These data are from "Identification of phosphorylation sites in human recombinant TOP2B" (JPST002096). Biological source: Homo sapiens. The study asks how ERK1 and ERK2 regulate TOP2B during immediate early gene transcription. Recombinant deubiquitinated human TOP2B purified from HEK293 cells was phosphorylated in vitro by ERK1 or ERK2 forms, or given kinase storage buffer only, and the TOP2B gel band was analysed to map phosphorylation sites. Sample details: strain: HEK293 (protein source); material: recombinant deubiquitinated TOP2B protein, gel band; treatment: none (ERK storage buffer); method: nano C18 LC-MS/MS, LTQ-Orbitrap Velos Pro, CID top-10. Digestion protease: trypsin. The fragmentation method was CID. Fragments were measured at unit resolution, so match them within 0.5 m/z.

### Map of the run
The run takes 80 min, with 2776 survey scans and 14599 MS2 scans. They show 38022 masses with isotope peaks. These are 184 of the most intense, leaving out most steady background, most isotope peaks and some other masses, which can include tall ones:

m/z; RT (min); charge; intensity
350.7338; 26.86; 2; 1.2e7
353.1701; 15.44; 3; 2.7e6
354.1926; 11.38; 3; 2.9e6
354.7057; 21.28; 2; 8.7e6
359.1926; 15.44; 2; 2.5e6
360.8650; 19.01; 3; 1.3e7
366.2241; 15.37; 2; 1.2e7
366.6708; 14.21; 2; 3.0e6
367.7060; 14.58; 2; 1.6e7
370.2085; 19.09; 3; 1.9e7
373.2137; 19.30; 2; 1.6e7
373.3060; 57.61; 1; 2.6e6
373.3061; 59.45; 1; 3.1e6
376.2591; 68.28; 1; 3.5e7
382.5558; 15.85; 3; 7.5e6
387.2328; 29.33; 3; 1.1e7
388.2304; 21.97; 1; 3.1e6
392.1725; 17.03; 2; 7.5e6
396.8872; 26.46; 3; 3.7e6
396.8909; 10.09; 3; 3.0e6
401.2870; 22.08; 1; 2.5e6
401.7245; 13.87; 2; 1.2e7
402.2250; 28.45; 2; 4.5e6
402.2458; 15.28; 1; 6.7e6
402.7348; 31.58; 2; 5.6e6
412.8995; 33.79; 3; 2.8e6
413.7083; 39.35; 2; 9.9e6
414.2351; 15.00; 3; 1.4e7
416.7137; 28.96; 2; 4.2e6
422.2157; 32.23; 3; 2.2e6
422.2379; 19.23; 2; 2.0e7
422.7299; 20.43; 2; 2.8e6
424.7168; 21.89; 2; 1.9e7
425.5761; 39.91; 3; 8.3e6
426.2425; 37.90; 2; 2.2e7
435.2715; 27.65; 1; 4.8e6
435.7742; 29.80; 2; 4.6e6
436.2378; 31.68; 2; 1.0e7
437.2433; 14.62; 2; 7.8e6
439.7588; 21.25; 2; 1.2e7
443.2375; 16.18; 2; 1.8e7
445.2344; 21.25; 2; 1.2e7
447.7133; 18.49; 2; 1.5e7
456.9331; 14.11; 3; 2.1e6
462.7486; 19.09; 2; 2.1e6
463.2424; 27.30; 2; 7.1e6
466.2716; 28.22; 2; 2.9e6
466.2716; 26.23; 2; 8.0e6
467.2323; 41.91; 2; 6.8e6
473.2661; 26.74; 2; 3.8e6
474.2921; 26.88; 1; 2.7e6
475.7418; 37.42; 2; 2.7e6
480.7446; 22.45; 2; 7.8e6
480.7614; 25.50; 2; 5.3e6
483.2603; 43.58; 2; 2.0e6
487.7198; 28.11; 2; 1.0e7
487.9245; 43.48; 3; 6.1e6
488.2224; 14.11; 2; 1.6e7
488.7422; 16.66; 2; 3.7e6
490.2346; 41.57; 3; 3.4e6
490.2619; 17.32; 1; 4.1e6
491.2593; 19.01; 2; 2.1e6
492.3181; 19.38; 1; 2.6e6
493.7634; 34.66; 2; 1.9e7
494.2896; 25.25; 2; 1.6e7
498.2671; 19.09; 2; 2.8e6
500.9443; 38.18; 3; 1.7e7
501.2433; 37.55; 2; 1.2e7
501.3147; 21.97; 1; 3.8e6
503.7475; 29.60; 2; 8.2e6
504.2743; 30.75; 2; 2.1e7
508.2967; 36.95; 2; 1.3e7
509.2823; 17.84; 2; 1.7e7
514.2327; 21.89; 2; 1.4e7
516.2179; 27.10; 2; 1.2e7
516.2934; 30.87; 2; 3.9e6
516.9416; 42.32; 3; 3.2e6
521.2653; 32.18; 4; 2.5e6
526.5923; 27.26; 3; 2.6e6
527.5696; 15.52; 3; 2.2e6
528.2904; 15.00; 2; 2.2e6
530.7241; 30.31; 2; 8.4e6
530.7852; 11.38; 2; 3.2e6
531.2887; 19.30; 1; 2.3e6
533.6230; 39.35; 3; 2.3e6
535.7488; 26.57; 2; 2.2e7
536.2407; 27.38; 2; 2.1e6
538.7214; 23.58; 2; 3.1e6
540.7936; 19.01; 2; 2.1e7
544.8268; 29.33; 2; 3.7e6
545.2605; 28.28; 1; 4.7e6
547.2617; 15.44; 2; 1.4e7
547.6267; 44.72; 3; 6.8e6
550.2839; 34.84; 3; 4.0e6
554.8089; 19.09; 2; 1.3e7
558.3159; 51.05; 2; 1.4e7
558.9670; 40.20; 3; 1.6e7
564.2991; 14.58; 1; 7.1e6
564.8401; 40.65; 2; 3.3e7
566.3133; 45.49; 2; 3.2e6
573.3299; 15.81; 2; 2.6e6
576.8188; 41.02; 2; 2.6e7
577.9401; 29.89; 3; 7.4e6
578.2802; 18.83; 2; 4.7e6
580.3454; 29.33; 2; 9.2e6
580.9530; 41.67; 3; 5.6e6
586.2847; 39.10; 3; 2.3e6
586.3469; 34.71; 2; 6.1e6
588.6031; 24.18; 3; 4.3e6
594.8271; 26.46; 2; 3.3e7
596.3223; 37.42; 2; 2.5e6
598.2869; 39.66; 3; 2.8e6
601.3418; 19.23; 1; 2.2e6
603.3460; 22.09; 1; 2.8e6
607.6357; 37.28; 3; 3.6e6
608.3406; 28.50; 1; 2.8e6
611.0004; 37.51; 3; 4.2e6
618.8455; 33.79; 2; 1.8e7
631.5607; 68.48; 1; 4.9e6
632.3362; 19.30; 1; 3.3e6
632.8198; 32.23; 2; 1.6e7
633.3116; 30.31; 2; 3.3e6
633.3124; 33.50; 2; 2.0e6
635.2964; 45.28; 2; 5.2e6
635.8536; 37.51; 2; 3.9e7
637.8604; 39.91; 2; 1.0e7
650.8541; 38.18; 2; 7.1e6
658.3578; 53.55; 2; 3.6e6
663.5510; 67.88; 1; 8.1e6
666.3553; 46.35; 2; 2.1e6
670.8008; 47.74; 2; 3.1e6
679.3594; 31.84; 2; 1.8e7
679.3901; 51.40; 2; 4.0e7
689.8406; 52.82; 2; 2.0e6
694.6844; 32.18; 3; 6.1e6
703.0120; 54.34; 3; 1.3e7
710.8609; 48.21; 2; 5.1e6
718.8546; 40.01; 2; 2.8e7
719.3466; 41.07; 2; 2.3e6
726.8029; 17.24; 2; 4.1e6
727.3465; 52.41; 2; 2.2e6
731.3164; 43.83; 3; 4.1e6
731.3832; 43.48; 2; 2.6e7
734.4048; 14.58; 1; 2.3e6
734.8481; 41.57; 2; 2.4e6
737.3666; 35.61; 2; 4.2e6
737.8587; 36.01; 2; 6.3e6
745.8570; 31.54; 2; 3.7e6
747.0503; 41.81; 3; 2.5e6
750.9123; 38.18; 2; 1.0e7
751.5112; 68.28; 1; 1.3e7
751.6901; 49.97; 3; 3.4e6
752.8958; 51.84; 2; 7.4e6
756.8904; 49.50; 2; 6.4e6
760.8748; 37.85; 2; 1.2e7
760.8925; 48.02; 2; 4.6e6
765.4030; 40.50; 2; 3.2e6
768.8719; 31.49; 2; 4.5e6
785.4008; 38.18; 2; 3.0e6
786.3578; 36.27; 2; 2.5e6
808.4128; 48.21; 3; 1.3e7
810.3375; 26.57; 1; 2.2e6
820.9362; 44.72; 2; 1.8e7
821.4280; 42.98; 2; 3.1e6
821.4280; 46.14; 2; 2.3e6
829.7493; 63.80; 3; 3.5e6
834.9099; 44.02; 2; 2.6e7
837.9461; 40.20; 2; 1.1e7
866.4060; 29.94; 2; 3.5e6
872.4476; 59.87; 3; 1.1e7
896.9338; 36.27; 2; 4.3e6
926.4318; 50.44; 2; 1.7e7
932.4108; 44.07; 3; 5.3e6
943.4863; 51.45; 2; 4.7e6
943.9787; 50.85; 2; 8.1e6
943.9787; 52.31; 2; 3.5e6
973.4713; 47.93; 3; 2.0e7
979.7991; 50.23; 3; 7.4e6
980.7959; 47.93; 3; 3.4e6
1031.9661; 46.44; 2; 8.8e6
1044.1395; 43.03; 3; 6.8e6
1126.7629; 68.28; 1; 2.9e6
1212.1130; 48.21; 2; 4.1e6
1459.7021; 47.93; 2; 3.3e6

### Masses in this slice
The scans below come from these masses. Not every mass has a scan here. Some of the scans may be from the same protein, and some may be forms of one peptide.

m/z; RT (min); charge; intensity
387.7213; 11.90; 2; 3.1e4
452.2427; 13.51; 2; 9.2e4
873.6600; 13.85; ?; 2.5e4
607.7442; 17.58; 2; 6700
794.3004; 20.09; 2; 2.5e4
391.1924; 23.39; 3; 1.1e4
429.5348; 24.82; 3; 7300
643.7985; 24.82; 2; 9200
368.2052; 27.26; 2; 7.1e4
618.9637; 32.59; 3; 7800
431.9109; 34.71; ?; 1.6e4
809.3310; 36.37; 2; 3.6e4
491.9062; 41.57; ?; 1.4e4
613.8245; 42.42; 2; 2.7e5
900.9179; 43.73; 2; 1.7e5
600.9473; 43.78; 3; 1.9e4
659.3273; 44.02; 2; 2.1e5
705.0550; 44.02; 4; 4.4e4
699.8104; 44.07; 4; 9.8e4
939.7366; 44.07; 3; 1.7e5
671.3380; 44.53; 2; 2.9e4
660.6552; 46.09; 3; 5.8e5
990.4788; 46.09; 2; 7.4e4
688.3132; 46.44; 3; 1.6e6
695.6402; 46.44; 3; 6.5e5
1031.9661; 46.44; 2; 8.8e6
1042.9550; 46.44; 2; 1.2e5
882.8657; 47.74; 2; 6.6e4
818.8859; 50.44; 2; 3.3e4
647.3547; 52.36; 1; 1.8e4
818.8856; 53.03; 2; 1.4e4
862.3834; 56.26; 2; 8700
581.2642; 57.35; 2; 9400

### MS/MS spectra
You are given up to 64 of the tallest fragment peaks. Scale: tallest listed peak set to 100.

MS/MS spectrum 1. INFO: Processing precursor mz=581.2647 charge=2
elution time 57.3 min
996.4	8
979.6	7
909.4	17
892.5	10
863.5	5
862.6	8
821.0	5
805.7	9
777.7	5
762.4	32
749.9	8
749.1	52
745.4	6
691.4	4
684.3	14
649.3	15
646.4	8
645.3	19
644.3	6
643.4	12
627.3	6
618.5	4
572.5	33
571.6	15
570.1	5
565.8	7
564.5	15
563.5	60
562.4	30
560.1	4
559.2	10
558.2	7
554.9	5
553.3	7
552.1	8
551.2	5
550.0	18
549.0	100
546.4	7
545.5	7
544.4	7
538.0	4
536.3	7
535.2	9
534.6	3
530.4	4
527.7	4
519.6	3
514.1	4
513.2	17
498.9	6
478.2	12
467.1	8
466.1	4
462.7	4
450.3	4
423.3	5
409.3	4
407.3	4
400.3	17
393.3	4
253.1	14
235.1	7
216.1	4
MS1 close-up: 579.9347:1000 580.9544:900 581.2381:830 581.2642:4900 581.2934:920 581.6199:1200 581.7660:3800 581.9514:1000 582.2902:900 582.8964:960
Labelled peaks: precursor-H2O 2+ 572.5, b7 762.4, y3 400.3, b8 909.4, y4 513.2, b6 649.3, y2 253.1, y6 684.3, b4 478.2, b5 535.2, b9 996.4, y2-H2O 235.1, y5 627.3, b7-NH3 745.4, b2 216.1, y4 isotope 514.1
Ranked matches:
- SQDFGNLFSF - 0.99
Protein: DNA topoisomerase 2-beta (TOP2B, Q02880)

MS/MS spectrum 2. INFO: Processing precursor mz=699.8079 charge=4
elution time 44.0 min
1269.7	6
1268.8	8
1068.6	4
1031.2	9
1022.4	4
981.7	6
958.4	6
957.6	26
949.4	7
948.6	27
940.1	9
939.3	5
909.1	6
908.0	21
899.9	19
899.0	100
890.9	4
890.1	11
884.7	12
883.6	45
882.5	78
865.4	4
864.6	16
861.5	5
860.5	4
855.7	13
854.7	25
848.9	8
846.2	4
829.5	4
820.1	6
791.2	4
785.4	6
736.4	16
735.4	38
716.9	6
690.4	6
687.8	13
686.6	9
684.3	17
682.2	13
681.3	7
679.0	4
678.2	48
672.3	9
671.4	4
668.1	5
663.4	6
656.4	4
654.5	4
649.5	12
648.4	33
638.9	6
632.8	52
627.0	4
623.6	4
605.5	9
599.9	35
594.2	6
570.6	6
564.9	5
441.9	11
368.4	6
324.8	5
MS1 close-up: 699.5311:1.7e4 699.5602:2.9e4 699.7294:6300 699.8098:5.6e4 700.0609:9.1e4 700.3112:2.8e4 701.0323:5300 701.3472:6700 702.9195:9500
Labelled peaks: b17-H2O 2+ 899.0, y8 882.5, y8 isotope 883.6, y7 735.4, y6 648.4, b18-H2O 2+ 948.6, b18 2+ 957.6, b17 2+ 908.0, y7 isotope 736.4, b16 2+ 864.6, y6 isotope 649.5, y8 2+ 441.9, b19 2+ 1031.2, b24 2+ 1268.8, b14 2+ 785.4, y9 981.7, y7 2+ 368.4, y6 2+ 324.8, y10 1068.6, y13 2+ 671.4
Ranked matches:
- SEDDSAKFDSNEEDSASVFSPSFGLK with an M+1 precursor - 0.60
- SEDDSAKFDSN(+0.98)EEDSASVFSPSFGLK - 0.15
- none of these - 0.25
Protein: DNA topoisomerase 2-beta (TOP2B, Q02880), if the peptide is right

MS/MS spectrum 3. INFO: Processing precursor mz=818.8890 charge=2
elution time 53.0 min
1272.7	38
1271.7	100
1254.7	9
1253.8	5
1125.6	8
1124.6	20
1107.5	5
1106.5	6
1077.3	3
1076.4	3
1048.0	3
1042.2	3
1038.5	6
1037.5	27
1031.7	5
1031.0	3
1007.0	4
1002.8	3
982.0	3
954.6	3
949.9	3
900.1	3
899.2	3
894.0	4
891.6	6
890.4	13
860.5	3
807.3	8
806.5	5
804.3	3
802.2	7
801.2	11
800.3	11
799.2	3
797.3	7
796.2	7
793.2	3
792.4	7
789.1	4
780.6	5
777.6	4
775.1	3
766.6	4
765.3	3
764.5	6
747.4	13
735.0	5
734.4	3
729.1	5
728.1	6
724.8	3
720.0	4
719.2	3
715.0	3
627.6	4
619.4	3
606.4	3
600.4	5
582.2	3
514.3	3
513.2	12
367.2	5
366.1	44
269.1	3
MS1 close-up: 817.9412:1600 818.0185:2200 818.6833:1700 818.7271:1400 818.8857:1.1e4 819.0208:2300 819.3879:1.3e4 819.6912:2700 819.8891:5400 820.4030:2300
Labelled peaks: b11 1271.7, y3 366.1, b11 isotope 1272.7, b9 1037.5, b10 1124.6, y6 747.4, b8 890.4, y4 513.2, b11-NH3 1254.7, b10 isotope 1125.6, b10-H2O 1106.5, b8 isotope 891.6, b9 isotope 1038.5, y5 600.4, y3 isotope 367.2, y2 269.1, b5 606.4, y4 isotope 514.3, y7 860.5, y5-H2O 582.2
Ranked matches:
- KSQDFGNLFSFPSY - 0.99
Protein: DNA topoisomerase 2-beta (TOP2B, Q02880)

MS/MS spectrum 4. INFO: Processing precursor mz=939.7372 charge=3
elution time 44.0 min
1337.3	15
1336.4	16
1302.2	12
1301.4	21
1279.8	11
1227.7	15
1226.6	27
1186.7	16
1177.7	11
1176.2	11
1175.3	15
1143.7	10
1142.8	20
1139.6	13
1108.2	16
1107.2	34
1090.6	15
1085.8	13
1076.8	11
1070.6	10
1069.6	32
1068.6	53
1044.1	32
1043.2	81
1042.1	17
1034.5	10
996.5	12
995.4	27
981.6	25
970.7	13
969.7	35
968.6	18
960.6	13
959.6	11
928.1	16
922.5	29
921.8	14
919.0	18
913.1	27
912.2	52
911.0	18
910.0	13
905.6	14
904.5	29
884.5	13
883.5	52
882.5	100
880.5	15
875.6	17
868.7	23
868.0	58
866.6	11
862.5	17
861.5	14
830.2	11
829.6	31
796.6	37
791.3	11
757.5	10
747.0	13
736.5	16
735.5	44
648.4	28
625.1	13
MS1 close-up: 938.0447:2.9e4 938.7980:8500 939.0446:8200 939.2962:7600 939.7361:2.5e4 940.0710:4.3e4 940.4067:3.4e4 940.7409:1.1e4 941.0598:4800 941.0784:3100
Labelled peaks: y8 882.5, y19 2+ 1043.2, y24 3+ 868.0, y10 1068.6, y8 isotope 883.5, y17 2+ 912.2, y7 735.5, b14 2+ 796.6, y18 2+ 969.7, y20 2+ 1107.2, y10 isotope 1069.6, y23 3+ 829.6, y6 648.4, y12 1226.6, b9 995.4, y9 981.6, y16 2+ 868.7, y24 2+ 1301.4, y21 2+ 1142.8, b17 2+ 919.0, b18 2+ 968.6, b16 2+ 875.6, b19 2+ 1042.1, y7 isotope 736.5, b25 2+ 1336.4, b8 880.5, y12 isotope 1227.7, y14 2+ 747.0, y11 1139.6, b9 isotope 996.5, b24 2+ 1279.8, b18-H2O 2+ 959.6
Ranked matches:
- SEDDSAKFDSNEEDSASVFSPSFGLK + a sodium ion in place of a proton (+21.982 Da) (site open) - 0.90
Protein: DNA topoisomerase 2-beta (TOP2B, Q02880)

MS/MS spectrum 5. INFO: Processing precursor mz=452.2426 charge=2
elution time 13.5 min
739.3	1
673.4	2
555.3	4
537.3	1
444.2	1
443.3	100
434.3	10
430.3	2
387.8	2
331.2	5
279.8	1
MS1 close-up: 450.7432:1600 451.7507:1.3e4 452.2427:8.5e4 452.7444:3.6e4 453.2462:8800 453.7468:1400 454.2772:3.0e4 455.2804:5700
Labelled peaks: precursor-H2O 2+ 443.3, y3 331.2, b5-H2O 555.3
Ranked matches:
- Q(+0.98)TDKVPSK - 0.98
Protein: DNA topoisomerase 2-beta (TOP2B, Q02880)

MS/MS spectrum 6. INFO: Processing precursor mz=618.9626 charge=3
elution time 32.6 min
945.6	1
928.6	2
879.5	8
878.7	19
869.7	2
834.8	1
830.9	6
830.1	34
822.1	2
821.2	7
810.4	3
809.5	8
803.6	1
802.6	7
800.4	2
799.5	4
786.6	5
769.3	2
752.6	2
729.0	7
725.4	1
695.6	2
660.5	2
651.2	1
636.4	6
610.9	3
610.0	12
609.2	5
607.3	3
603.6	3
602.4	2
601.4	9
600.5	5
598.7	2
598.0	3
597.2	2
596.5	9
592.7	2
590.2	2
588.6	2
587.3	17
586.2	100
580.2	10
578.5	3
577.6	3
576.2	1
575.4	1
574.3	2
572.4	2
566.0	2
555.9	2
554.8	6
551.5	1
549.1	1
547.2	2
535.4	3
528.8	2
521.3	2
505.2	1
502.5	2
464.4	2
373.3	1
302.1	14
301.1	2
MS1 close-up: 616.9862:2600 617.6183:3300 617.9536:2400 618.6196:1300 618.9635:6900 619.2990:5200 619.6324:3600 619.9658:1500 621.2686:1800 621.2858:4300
Labelled peaks: y10 2+ or y16 3+ 586.2, y15 2+ 830.1, y16 2+ 878.7, y16-H2O 3+ 580.2, b11-H2O 2+ 601.4, y13 2+ 729.0, y6 636.4, y14 2+ 786.6, y7 799.5, y5 535.4, b9 2+ 464.4, y7 isotope 800.4
Ranked matches:
- VPSDGLDKDEYTFSPGK - 0.99
Protein: DNA topoisomerase 2-beta (TOP2B, Q02880)

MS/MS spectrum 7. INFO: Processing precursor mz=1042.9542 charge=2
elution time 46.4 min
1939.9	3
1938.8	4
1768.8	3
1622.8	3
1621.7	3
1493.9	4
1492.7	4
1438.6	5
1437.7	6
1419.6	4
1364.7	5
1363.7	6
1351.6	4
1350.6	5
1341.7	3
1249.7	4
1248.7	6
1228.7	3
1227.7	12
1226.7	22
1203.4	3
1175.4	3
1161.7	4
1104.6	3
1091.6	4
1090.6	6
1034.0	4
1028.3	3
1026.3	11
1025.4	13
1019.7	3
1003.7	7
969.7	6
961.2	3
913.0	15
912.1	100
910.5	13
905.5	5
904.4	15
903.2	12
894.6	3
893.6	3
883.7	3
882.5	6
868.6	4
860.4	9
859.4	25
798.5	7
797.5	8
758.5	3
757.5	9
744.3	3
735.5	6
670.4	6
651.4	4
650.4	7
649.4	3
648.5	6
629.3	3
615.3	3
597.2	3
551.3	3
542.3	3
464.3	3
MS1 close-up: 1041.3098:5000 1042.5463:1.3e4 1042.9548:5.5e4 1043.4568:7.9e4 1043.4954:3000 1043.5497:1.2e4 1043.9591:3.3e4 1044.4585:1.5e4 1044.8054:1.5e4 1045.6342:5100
Against scan 4, the neutral mass is about 732.30 Da lighter. The peaks in common include scan 4's y6, y7, y8, y12, y16 2+ and y17 2+.
Labelled peaks: y17 2+ 912.1, b7 859.4, y12 1226.7, y12 isotope 1227.7, y17-H2O 2+ 903.2, b7 isotope 860.4, y6 648.5, y7 735.5, b13 1437.7, y8 882.5, b13 isotope 1438.6, b12 1350.6, y14 1492.7, b12 isotope 1351.6, y16 2+ 868.6, b13-H2O 1419.6, precursor-H2O 2+ 1034.0, y14 isotope 1493.9, b18 1938.8, b18 isotope 1939.9, y8 isotope 883.7, y13 1341.7, b15 1621.7, b11 1203.4, b6 744.3, y5 551.3, b15 isotope 1622.8, b16 1768.8, y6 isotope 649.4, b10 1104.6
Ranked matches:
- FDSNEEDSASVFSPSFGLK with a sodium ion in place of a proton (+21.982 Da) (unlocalised) - 0.90
Protein: DNA topoisomerase 2-beta (TOP2B, Q02880)

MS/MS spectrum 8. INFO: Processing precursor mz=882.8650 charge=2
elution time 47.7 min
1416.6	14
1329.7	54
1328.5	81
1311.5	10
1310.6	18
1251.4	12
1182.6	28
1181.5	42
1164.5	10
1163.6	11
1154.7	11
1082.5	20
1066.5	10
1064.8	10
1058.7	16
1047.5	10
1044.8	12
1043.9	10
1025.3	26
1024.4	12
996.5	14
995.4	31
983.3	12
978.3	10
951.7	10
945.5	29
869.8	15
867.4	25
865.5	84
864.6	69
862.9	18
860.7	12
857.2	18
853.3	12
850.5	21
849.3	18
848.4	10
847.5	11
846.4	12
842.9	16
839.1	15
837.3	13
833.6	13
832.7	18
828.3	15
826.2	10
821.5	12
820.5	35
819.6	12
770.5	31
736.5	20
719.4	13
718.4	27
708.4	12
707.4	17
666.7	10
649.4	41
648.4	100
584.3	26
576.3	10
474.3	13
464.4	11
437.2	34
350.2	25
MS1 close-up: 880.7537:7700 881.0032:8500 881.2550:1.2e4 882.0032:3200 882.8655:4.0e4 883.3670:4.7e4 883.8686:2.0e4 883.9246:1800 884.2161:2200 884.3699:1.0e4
Labelled peaks: b12 1328.5, b12 isotope 1329.7, b11 1181.5, y4 437.2, y7 770.5, b9 995.4, b11 isotope 1182.6, y5 584.3, y3 or b3 350.2, b10 1082.5, b12-H2O 1310.6, b9 isotope 996.5, b7 837.3, b11-H2O 1163.6, b12-H2O isotope 1311.5, b11-H2O isotope 1164.5, b5-NH3 576.3, b9-NH3 978.3
Ranked matches:
- FDSNEEDSASVFSPSF - 0.99
Protein: DNA topoisomerase 2-beta (TOP2B, Q02880)

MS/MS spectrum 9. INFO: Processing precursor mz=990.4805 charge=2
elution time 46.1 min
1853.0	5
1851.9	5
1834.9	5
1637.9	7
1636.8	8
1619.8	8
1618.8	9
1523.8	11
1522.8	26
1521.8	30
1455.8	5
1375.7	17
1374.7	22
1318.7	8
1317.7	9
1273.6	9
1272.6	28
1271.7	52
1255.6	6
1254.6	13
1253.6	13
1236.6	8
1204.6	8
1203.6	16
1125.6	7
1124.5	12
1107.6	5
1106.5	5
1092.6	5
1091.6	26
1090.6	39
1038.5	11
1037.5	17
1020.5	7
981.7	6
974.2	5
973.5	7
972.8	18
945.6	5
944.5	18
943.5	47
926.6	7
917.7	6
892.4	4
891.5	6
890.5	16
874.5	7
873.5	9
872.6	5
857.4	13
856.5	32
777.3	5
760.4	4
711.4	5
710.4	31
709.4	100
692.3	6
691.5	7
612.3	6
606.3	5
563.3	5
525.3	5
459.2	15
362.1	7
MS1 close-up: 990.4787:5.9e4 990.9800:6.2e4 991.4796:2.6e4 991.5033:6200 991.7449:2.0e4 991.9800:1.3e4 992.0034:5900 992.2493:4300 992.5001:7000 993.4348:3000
Relative to scan 3, the neutral mass is about 343.18 Da heavier. The peaks in common include scan 3's b5, b8, b9, b10 and b11. Moved by the same mass: that scan's y2 to 612.3 (y5 here), y3 to 709.4 (y6 here), y4 to 856.5 (y7 here), y5 to 943.5 (y8 here), y6 to 1090.6 (y9 here).
Labelled peaks: y6 709.4, b11 1271.7, y8 943.5, y9 1090.6, y7 856.5, y6 isotope 710.4, y13 1521.8, b11 isotope 1272.6, y9 isotope 1091.6, y13 isotope 1522.8, y12 1374.7, y8 isotope 944.5, y12 isotope 1375.7, b9 1037.5, y10 1203.6, b8 890.5, b4 459.2, b11-H2O 1253.6, y7 isotope 857.4, b10 1124.5, b9 isotope 1038.5, b8-NH3 873.5, y11 1317.7, b14 1618.8, y14 1636.8, y10 isotope 1204.6, y11 isotope 1318.7, b10 isotope 1125.6, y6-H2O 691.5, y3 362.1, b9-NH3 1020.5, y14 isotope 1637.9, b8 isotope 891.5, precursor-H2O 2+ 981.7, y5 612.3, b7 777.3, b5 606.3, y16 1851.9, y4 525.3, b10-NH3 1107.6, b10-H2O 1106.5, b13 1455.8, y16-NH3 1834.9, y16 isotope 1853.0, b8-H2O 872.6, b7-NH3 760.4
Ranked matches:
- KSQDFGNLFSFPSYSQK - 0.99
Protein: DNA topoisomerase 2-beta (TOP2B, Q02880)

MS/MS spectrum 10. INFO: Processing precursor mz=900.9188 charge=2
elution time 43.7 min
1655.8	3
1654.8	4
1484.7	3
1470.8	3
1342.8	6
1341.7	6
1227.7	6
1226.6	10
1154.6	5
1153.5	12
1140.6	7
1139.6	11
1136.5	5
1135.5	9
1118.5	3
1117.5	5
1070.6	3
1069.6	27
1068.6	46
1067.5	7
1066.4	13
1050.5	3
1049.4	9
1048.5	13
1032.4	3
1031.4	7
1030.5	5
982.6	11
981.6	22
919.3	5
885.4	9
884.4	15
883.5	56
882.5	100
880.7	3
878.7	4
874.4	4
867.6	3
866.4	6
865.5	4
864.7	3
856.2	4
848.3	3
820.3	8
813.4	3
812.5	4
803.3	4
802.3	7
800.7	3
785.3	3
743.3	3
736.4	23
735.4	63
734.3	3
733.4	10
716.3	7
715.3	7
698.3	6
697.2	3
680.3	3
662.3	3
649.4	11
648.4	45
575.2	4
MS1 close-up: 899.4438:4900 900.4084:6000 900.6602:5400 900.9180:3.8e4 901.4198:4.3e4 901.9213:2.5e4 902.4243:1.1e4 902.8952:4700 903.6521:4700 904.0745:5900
Relative to scan 7, this peptide measures about 284.07 Da lighter. Shared peaks include scan 7's y6, y7, y8, y12 and y13. Shifted by that mass: that scan's b7 to 575.2 (b5 here), b10 to 820.3 (b8 here), b11 to 919.3 (b9 here), b12 to 1066.4 (b10 here), b13 to 1153.5 (b11 here).
Labelled peaks: y8 882.5, y7 735.4, y8 isotope 883.5, y10 1068.6, y6 648.4, y10 isotope 1069.6, y7 isotope 736.4, y9 981.6, b10 1066.4, b10-H2O 1048.5, b11 1153.5, y11 1139.6, y6 isotope 649.4, y9 isotope 982.6, y12 1226.6, b7 733.4, b11-H2O 1135.5, b8 820.3, b7-H2O 715.3, b10 isotope 1067.5, y11 isotope 1140.6, b8-H2O 802.3, y12 isotope 1227.7, y13 1341.7, y13 isotope 1342.8, b11 isotope 1154.6, b9 919.3, y8-NH3 865.5, b5 575.2, b16 1654.8, y14 1470.8, b7 isotope 734.3, b6 662.3, b16 isotope 1655.8, b14 1484.7
Ranked matches:
- SNEEDSASVFSPSFGLK - 0.99
Protein: DNA topoisomerase 2-beta (TOP2B, Q02880)

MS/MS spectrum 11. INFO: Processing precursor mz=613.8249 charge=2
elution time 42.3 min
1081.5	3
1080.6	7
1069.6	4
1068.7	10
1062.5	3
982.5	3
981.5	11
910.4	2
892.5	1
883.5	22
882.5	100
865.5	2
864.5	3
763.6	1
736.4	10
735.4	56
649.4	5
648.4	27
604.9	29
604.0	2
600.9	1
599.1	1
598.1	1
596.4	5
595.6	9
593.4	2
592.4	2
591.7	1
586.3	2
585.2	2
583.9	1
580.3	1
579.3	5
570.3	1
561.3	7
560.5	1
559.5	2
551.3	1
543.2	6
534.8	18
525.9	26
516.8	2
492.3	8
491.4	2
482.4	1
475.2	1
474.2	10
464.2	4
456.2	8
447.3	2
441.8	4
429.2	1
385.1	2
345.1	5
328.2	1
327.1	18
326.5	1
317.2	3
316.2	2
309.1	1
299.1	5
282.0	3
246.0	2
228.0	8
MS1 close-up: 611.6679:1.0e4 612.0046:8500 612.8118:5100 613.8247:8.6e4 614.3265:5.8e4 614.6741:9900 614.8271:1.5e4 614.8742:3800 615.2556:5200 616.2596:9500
Relative to scan 10, this peptide measures about 574.19 Da lighter. Shared peaks include scan 10's y6, y7, y8, y9 and y10. Shifted by that mass: scan 10's b8 to 246.0 (b3 here), b9 to 345.1 (b4 here), b10 to 492.3 (b5 here), b11 to 579.3 (b6 here), b16 to 1080.6 (b11 here).
Labelled peaks: y8 882.5, y7 735.4, precursor-H2O 2+ 604.9, y6 648.4, y10-H2O 2+ 525.9, y8 isotope 883.5, b4-H2O 327.1, y10 2+ 534.8, y9 981.5, b5-H2O 474.2, y10 1068.7, y7 isotope 736.4, b3-H2O 228.0, b5 492.3, b11 1080.6, b6-H2O 561.3, b6 579.3, b4 345.1, y6 isotope 649.4, y8 2+ 441.8, y10 isotope 1069.6, y8-H2O 864.5, b11 isotope 1081.5, y9 isotope 982.5, b11-H2O 1062.5, b3 246.0, b6 isotope 580.3, b5-H2O isotope 475.2
Ranked matches:
- SASVFSPSFGLK - 0.99
Protein: DNA topoisomerase 2-beta (TOP2B, Q02880)

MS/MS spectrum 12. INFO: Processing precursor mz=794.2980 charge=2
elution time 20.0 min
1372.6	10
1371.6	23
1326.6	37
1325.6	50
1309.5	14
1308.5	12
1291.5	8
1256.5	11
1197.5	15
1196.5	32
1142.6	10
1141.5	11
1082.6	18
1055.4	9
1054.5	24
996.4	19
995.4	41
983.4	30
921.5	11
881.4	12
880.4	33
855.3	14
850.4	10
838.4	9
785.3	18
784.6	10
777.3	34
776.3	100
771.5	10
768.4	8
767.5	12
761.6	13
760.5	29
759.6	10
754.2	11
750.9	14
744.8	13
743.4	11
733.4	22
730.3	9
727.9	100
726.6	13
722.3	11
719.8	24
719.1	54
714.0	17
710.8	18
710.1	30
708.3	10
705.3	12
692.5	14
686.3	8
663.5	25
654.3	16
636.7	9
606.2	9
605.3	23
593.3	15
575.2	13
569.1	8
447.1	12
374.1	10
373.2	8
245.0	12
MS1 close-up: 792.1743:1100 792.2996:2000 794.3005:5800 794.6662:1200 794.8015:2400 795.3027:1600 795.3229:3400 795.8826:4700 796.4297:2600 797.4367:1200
Labelled peaks: b13 2+ 727.9, b12 1325.6, b9 995.4, b12 isotope 1326.6, b8 880.4, b11 1196.5, y8 983.4, b12 2+ 663.5, y9 1054.5, b6 605.3, y12 1371.6, b7 733.4, b9 isotope 996.4, b10 1082.6, precursor-H2O 2+ 785.3, b11 isotope 1197.5, y5 593.3, y7 855.3, y13 2+ 750.9, b4 447.1, b8 isotope 881.4, b12-NH3 1308.5, y10 1141.5, y11 1256.5, y12 isotope 1372.6, y10 isotope 1142.6, y6 708.3, y9 isotope 1055.4, b6 isotope 606.2
Ranked matches:
- SEDDSAKFDSNEED - 0.99
Protein: DNA topoisomerase 2-beta (TOP2B, Q02880)

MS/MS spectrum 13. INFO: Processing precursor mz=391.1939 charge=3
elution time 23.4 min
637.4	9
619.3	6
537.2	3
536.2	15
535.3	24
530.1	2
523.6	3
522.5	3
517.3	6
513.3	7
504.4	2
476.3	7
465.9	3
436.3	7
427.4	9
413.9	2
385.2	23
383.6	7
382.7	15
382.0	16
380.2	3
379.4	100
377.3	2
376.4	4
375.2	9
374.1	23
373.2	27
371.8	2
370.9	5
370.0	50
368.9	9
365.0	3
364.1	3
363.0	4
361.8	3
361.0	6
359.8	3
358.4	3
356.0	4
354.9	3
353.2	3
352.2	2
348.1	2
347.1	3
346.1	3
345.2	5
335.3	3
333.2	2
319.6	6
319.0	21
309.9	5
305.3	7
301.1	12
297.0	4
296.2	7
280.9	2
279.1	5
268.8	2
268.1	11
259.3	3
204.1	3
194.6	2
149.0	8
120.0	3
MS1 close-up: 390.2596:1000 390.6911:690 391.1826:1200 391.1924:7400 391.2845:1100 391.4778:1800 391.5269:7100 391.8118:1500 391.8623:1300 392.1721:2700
Labelled peaks: b3 373.2, y5 535.3, precursor-H2O 3+ 385.2, y6 2+ or b5 2+ 319.0, y3 301.1, y5 2+ 268.1, b7-H2O 2+ 427.4, b5 637.4, y2 204.1, immonium F 120.0
Ranked matches:
- KDEYTFSPGK - 0.99
Protein: DNA topoisomerase 2-beta (TOP2B, Q02880)

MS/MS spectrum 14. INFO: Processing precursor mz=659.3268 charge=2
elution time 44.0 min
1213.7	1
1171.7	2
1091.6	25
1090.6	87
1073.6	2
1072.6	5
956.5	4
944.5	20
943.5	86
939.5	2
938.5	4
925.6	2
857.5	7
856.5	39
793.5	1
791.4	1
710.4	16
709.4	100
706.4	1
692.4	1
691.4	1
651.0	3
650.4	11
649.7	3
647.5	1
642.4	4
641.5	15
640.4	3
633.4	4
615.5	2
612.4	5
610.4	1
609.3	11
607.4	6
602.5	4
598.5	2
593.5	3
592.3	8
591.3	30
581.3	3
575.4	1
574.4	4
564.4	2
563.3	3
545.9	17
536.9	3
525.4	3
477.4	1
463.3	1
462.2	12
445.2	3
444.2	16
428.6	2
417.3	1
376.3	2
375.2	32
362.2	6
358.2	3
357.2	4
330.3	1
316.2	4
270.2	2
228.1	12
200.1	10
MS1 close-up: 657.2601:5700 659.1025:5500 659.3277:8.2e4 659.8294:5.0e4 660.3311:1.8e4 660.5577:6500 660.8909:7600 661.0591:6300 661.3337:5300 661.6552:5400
Relative to scan 9, the neutral mass is about 662.31 Da lighter. The peaks in common include scan 9's y3, y4, y5, y6, y7, y8 and y9. Moved by the same mass: scan 9's b8 to 228.1 (b2 here), b9 to 375.2 (b3 here), b10 to 462.2 (b4 here), b11 to 609.3 (b5 here), b14 to 956.5 (b8 here).
Labelled peaks: y6 709.4, y9 1090.6, y8 943.5, y7 856.5, b3 375.2, b5-H2O 591.3, y9 isotope 1091.6, y8 isotope 944.5, y9 2+ 545.9, y6 isotope 710.4, b4-H2O 444.2, b4 462.2, b2 228.1, precursor-H2O 2+ 650.4, b5 609.3, a2 200.1, y7 isotope 857.5, y3 362.2, y9-H2O 1072.6, y5 612.4, y10 2+ 602.5, b3-H2O 357.2, b8 956.5, b8-H2O 938.5, y4 525.4, a5 581.3, b3 isotope 376.3, b5 isotope 610.4, b4 isotope 463.3, b6 706.4
Ranked matches:
- NLFSFPSYSQK - 0.99
Protein: DNA topoisomerase 2-beta (TOP2B, Q02880)

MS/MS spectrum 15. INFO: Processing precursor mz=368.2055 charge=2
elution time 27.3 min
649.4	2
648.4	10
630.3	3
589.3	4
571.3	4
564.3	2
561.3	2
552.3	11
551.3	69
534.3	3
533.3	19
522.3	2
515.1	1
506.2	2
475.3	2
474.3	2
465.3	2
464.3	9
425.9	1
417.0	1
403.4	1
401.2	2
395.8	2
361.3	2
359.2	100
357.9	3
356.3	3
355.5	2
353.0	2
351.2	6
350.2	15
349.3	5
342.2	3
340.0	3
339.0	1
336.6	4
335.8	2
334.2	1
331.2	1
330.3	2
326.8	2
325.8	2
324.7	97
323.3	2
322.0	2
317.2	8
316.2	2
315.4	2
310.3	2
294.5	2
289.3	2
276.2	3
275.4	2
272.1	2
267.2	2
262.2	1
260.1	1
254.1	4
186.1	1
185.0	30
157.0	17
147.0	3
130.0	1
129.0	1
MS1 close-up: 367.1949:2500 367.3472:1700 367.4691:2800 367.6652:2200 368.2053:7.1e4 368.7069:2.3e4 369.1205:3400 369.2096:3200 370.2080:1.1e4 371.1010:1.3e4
Against scan 7, this peptide measures about 1349.50 Da lighter. The peaks in common include that scan's y5 and y6. Moved by the same mass: scan 7's b18 to 589.3 (b6 here).
Labelled peaks: precursor-H2O 2+ 359.2, y6 2+ 324.7, y5 551.3, b2 185.0, y5-H2O 533.3, a2 157.0, y5 isotope 552.3, y6 648.4, y4 464.3, y3 317.2, b3-H2O 254.1, b6-H2O 571.3, b6 589.3, y1 147.0, y6-H2O 630.3, y5 2+ 276.2, y6 isotope 649.4, b4-H2O 401.2, y4 isotope 465.3
Ranked matches:
- SPSFGLK - 0.99
Protein: DNA topoisomerase 2-beta (TOP2B, Q02880)

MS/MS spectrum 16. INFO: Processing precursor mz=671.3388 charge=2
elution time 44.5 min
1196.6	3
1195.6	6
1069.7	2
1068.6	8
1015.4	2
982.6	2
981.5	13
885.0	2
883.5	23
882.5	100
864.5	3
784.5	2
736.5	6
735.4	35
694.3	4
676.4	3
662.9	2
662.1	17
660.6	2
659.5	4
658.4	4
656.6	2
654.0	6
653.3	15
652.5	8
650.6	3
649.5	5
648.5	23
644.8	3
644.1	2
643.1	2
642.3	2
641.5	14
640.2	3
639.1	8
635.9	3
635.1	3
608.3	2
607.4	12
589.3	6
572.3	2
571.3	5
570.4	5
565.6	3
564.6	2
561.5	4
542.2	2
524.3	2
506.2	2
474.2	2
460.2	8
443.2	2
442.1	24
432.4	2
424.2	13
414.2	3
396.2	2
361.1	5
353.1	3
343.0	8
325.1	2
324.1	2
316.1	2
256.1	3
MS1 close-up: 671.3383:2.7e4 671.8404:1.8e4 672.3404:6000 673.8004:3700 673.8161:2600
Against scan 11, the neutral mass is about 115.03 Da heavier. Shared peaks include scan 11's y6, y7, y8, y9 and y10. Moved by the same mass: that scan's b3 to 361.1 (b4 here), b4 to 460.2 (b5 here), b5 to 607.4 (b6 here), b6 to 694.3 (b7 here), b11 to 1195.6 (b12 here).
Labelled peaks: y8 882.5, y7 735.4, b5-H2O 442.1, y8 isotope 883.5, y6 648.5, precursor-H2O 2+ 662.1, y9 981.5, b6 607.4, y10 1068.6, b4-H2O 343.0, b5 460.2, b6-H2O 589.3, y7 isotope 736.5, b12 1195.6, y6 isotope 649.5, y11 2+ 570.4, b4 361.1, b7 694.3, y8-H2O 864.5, b12 isotope 1196.6, b7-H2O 676.4, b3-H2O 256.1, y9 isotope 982.6, y10 isotope 1069.7, b6 isotope 608.3, b5-H2O isotope 443.2
Ranked matches:
- DSASVFSPSFGLK - 0.99
Protein: DNA topoisomerase 2-beta (TOP2B, Q02880)

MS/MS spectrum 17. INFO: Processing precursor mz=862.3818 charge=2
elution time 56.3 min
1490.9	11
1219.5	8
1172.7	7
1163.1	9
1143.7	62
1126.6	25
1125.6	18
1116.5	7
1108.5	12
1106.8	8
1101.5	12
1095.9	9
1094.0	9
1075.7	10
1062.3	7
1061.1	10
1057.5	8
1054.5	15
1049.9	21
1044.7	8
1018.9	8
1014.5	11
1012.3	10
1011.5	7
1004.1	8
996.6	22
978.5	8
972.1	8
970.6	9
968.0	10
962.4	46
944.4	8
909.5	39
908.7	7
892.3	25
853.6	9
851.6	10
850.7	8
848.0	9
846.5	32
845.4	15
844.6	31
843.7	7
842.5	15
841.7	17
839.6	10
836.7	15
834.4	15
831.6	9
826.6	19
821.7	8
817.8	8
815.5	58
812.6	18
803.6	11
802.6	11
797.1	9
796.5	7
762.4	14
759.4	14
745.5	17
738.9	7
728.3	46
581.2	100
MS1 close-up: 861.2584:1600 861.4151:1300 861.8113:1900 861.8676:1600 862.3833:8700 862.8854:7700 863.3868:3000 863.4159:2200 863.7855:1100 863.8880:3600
Relative to scan 1, this peptide measures about 562.23 Da heavier. Shared peaks include that scan's b7, b8 and b9. Moved by the same mass: scan 1's y2 to 815.5 (y7 here), y3 to 962.4 (y8 here), y4 to 1075.7 (y9 here).
Labelled peaks: y5 581.2, b10 1143.7, y7 815.5, y8 962.4, y6 728.3, b8 909.5, b10-NH3 1126.6, b9 996.6, b10-H2O 1125.6, b7-NH3 745.5, b7 762.4, b13 1490.9, y9 1075.7, precursor-H2O 2+ 853.6, y8-H2O 944.4, b9-H2O 978.5, y9-H2O 1057.5, y10-NH3 1172.7
Ranked matches:
- SQDFGNLFSFPSYSQ - 0.90
Protein: DNA topoisomerase 2-beta (TOP2B, Q02880)

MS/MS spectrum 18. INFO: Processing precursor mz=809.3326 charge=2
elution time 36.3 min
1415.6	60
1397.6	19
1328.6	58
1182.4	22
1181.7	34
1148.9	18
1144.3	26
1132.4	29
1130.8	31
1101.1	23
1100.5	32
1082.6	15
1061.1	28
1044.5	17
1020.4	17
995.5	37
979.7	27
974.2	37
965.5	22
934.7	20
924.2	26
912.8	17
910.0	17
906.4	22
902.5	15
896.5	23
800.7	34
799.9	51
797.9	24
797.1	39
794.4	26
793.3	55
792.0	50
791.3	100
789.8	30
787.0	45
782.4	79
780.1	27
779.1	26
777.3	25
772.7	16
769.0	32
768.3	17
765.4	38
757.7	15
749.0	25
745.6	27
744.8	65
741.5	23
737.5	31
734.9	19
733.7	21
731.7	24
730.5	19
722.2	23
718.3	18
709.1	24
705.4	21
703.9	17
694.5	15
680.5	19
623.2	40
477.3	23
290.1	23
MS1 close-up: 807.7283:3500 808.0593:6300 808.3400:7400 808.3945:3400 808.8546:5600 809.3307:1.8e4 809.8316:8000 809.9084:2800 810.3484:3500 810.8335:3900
Compared with scan 8, the neutral mass is about 147.06 Da lighter. The peaks in common include scan 8's b9, b10, b11 and b12. Shifted by that mass: that scan's y4 to 290.1 (y3 here), y7 to 623.2 (y6 here).
Labelled peaks: b13 1415.6, b12 1328.6, precursor-H2O 2+ 799.9, y6 623.2, b9 995.5, b11 1181.7, y3 290.1, y9 896.5, b6 722.2, b8-H2O 906.4, b6-NH3 705.4, b13-H2O 1397.6, y7 694.5, b10 1082.6
Ranked matches:
- FDSNEEDSASVFSPS - 0.99
Protein: DNA topoisomerase 2-beta (TOP2B, Q02880)

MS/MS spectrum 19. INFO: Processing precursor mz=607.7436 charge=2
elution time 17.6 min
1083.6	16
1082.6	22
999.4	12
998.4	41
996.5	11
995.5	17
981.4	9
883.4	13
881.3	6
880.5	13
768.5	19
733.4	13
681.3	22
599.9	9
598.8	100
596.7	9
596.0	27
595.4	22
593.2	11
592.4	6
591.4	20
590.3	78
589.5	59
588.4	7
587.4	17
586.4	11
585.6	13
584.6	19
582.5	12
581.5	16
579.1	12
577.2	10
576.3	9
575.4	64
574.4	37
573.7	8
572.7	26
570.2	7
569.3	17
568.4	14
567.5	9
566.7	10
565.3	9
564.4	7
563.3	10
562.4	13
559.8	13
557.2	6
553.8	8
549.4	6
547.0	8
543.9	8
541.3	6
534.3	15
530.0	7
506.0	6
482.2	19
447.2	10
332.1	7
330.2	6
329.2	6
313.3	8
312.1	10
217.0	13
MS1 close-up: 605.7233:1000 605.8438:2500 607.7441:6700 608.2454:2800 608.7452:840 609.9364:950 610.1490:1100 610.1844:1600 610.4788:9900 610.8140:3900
Relative to scan 12, this peptide measures about 373.11 Da lighter. The peaks in common include that scan's b4, b7, b8, b9 and b10. Shifted by that mass: scan 12's y7 to 482.2 (y4 here), y9 to 681.3 (y6 here), y10 to 768.5 (y7 here), y11 to 883.4 (y8 here), y12 to 998.4 (y9 here).
Labelled peaks: precursor-H2O 2+ 598.8, y9 998.4, b10 1082.6, y6 681.3, y4 482.2, y7 768.5, b9 995.5, b10 isotope 1083.6, b5 534.3, b8 880.5, b7 733.4, y8 883.4, y9 isotope 999.4, b9 isotope 996.5, b4 447.2, b3 332.1
Ranked matches:
- SEDDSAKFDSN - 0.99
Protein: DNA topoisomerase 2-beta (TOP2B, Q02880)

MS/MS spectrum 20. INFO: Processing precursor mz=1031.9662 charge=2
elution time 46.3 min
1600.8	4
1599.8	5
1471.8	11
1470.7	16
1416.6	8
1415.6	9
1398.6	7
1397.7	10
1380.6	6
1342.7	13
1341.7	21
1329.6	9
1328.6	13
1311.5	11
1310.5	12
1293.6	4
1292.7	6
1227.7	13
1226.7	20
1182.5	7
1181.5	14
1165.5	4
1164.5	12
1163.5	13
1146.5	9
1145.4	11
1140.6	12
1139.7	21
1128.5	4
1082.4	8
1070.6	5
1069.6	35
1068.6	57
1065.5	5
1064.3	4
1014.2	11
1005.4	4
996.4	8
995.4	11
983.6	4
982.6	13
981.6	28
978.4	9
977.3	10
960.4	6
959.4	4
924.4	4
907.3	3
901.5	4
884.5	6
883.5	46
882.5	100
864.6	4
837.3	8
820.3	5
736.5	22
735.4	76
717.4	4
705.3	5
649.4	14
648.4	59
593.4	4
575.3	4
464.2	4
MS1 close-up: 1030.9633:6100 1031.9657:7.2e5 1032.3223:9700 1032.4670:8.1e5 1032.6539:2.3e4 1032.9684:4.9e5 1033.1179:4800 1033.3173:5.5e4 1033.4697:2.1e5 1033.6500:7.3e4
Compared with scan 7, this peptide measures about 21.98 Da lighter. Recurring here: that scan's y6, y7, y8, y12 and y13. Moved by the same mass: scan 7's b7 to 837.3, b10 to 1082.4, b11 to 1181.5, b12 to 1328.6, b13 to 1415.6.
Labelled peaks: y8 882.5, y7 735.4, y6 648.4, y10 1068.6, y8 isotope 883.5, y10 isotope 1069.6, y9 981.6, y7 isotope 736.5, y13 1341.7, y11 1139.7, y12 1226.7, y14 1470.7, b11 1181.5, y6 isotope 649.4, b11-H2O 1163.5, b12 1328.6, y13 isotope 1342.7, y9 isotope 982.6, y12 isotope 1227.7, y11 isotope 1140.6, b12-H2O 1310.5, b9 995.4, y14 isotope 1471.8, b13-H2O 1397.7, b12 isotope 1329.6, b13 1415.6, b9 isotope 996.4, b13 isotope 1416.6, b7 837.3, b10 1082.4, b11 isotope 1182.5, b10-NH3 1065.5, b6-NH3 705.3, y15 1599.8, b7-NH3 820.3, y15 isotope 1600.8, b5 593.4, y7-H2O 717.4, b5-H2O 575.3, y8-H2O 864.6, b10-H2O 1064.3, b8 924.4, b8-NH3 907.3
Ranked matches:
- FDSNEEDSASVFSPSFGLK - 0.99
Protein: DNA topoisomerase 2-beta (TOP2B, Q02880)

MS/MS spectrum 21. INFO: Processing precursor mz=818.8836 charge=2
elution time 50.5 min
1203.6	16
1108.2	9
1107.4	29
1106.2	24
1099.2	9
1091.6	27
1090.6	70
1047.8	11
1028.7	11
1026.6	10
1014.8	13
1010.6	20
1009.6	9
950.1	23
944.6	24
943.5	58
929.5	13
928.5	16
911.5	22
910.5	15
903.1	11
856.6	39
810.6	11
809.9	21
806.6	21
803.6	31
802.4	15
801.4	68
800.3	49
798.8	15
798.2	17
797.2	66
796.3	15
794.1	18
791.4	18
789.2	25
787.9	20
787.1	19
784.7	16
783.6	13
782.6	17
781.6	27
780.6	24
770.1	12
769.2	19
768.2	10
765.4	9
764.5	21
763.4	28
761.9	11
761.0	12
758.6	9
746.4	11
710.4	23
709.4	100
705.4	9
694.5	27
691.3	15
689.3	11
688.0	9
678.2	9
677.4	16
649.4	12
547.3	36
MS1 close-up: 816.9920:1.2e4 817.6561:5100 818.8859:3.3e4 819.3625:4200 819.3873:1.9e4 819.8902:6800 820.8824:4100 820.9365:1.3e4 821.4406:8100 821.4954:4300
Compared with scan 14, this peptide measures about 319.11 Da heavier. Shared peaks include that scan's y6, y7, y8 and y9. Moved by the same mass: that scan's b2 to 547.3 (b5 here), b3 to 694.5 (b6 here), b4 to 781.6 (b7 here), b5 to 928.5 (b8 here).
Labelled peaks: y6 709.4, y9 1090.6, y8 943.5, y7 856.6, b5 547.3, b7-H2O 763.4, y9 isotope 1091.6, b6 694.5, b7 781.6, y8 isotope 944.6, y6 isotope 710.4, b8-NH3 911.5, precursor-H2O 2+ 809.9, b7 isotope 782.6, b8 928.5, b6-NH3 677.4, y10 1203.6, b8-H2O 910.5
Ranked matches:
- DFGNLFSFPSYSQK - 0.99
Protein: DNA topoisomerase 2-beta (TOP2B, Q02880)

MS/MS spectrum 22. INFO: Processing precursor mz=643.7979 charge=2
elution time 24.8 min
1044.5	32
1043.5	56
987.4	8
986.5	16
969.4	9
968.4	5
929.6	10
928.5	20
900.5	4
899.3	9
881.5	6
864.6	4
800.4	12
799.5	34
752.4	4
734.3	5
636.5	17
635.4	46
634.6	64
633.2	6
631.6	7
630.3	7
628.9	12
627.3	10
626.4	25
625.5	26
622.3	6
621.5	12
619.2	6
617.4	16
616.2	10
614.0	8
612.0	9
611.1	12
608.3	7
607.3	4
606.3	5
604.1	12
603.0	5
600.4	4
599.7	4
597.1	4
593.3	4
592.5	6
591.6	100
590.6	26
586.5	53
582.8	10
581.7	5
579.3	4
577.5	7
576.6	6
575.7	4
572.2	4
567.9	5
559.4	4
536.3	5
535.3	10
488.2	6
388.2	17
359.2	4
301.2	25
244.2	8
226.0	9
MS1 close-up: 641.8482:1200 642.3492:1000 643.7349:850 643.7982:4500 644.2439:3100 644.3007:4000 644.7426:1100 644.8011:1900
Compared with scan 13, this peptide measures about 115.02 Da heavier. Recurring here: scan 13's y3 and y5. Shifted by that mass: that scan's b3 to 488.2 (b4 here), b5 to 752.4 (b6 here).
Labelled peaks: precursor-H2O 2+ 634.6, y9 1043.5, y10 2+ 586.5, y7 799.5, y9 isotope 1044.5, y3 301.2, y8 928.5, y4 388.2, b8 986.5, y7 isotope 800.4, y5 535.3, y8 isotope 929.6, b7 899.3, b2-H2O 226.0, b8-NH3 969.4, b8 isotope 987.4, b2 244.2, b7-H2O 881.5, b4 488.2, b6-H2O 734.3, b8-H2O 968.4, b3 359.2, b7 isotope 900.5, b6 752.4
Ranked matches:
- DKDEYTFSPGK - 0.99
Protein: DNA topoisomerase 2-beta (TOP2B, Q02880)

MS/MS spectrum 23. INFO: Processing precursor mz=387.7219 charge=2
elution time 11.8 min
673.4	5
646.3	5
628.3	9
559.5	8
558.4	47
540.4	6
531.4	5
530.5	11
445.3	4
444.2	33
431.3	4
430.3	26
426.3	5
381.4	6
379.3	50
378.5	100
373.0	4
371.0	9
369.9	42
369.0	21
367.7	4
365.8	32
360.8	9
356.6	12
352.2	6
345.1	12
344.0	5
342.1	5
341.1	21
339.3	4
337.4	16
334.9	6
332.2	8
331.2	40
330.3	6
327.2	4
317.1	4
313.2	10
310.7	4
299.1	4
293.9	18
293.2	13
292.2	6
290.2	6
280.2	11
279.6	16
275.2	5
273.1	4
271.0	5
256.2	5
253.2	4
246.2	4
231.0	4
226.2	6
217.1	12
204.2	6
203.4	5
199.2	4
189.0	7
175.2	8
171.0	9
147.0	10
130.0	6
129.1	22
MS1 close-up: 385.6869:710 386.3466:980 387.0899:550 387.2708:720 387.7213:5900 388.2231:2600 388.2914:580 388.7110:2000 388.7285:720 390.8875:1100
Labelled peaks: precursor-H2O 2+ 378.5, y5 558.4, y3 331.2, b4 444.2, y4 430.3, y1-H2O 129.1, y6 2+ 337.4, y5 2+ 279.6, b3 345.1, b2 217.1, y3-H2O 313.2, y1 147.0, b6 628.3, y5 isotope 559.5, a2 189.0, y5-H2O 540.4, b4-H2O 426.3, y6 673.4, b3-H2O 327.2, b2-H2O 199.2, a3 317.1, b4 isotope 445.3, y4 isotope 431.3
Ranked matches:
- TDKVPSK - 0.99
Protein: DNA topoisomerase 2-beta (TOP2B, Q02880)

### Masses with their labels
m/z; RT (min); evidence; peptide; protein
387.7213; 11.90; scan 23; TDKVPSK; TOP2B
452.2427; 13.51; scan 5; Q(+0.98)TDKVPSK; TOP2B
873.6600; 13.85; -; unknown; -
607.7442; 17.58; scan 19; SEDDSAKFDSN; TOP2B
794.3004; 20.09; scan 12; SEDDSAKFDSNEED; TOP2B
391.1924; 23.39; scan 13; KDEYTFSPGK; TOP2B
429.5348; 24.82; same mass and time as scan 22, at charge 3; DKDEYTFSPGK; TOP2B
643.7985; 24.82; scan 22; DKDEYTFSPGK; TOP2B
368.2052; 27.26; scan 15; SPSFGLK; TOP2B
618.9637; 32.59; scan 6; VPSDGLDKDEYTFSPGK; TOP2B
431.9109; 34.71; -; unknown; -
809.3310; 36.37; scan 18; FDSNEEDSASVFSPS; TOP2B
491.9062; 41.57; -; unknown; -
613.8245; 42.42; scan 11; SASVFSPSFGLK; TOP2B
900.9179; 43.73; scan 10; SNEEDSASVFSPSFGLK; TOP2B
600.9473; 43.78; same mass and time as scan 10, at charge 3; SNEEDSASVFSPSFGLK; TOP2B
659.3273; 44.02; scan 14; NLFSFPSYSQK; TOP2B
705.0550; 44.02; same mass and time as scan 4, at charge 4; SEDDSAKFDSNEEDSASVFSPSFGLK with a sodium ion in place of a proton (+21.982 Da) (unlocalised); TOP2B
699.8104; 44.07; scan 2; SEDDSAKFDSNEEDSASVFSPSFGLK with an M+1 precursor (uncertain); TOP2B, if the peptide is right
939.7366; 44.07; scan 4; SEDDSAKFDSNEEDSASVFSPSFGLK with a sodium ion in place of a proton (+21.982 Da) (unlocalised); TOP2B
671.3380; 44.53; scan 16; DSASVFSPSFGLK; TOP2B
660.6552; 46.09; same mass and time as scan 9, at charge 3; KSQDFGNLFSFPSYSQK; TOP2B
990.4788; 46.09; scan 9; KSQDFGNLFSFPSYSQK; TOP2B
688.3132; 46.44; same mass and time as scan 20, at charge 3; FDSNEEDSASVFSPSFGLK; TOP2B
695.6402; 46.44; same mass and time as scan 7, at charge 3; FDSNEEDSASVFSPSFGLK, carrying a sodium ion in place of a proton (+21.982 Da) at an undetermined site; TOP2B
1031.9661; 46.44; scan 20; FDSNEEDSASVFSPSFGLK; TOP2B
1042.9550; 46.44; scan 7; FDSNEEDSASVFSPSFGLK + a sodium ion in place of a proton (+21.982 Da) (site open); TOP2B
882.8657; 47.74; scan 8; FDSNEEDSASVFSPSF; TOP2B
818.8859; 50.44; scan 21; DFGNLFSFPSYSQK; TOP2B
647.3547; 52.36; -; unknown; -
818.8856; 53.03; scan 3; KSQDFGNLFSFPSY; TOP2B
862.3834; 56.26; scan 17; SQDFGNLFSFPSYSQ; TOP2B
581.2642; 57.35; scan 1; SQDFGNLFSF; TOP2B

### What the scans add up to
- Scans 1, 3, 4, 5, 6, 7, 8, 9, 10, 11, 12, 13, 14, 15, 16, 17, 18, 19, 20, 21, 22 and 23: 21 peptides of DNA topoisomerase 2-beta (TOP2B, Q02880). These scans cover residues 1411-1427 and 1440-1490 of its 1626 residues. Scan 2 may belong here too.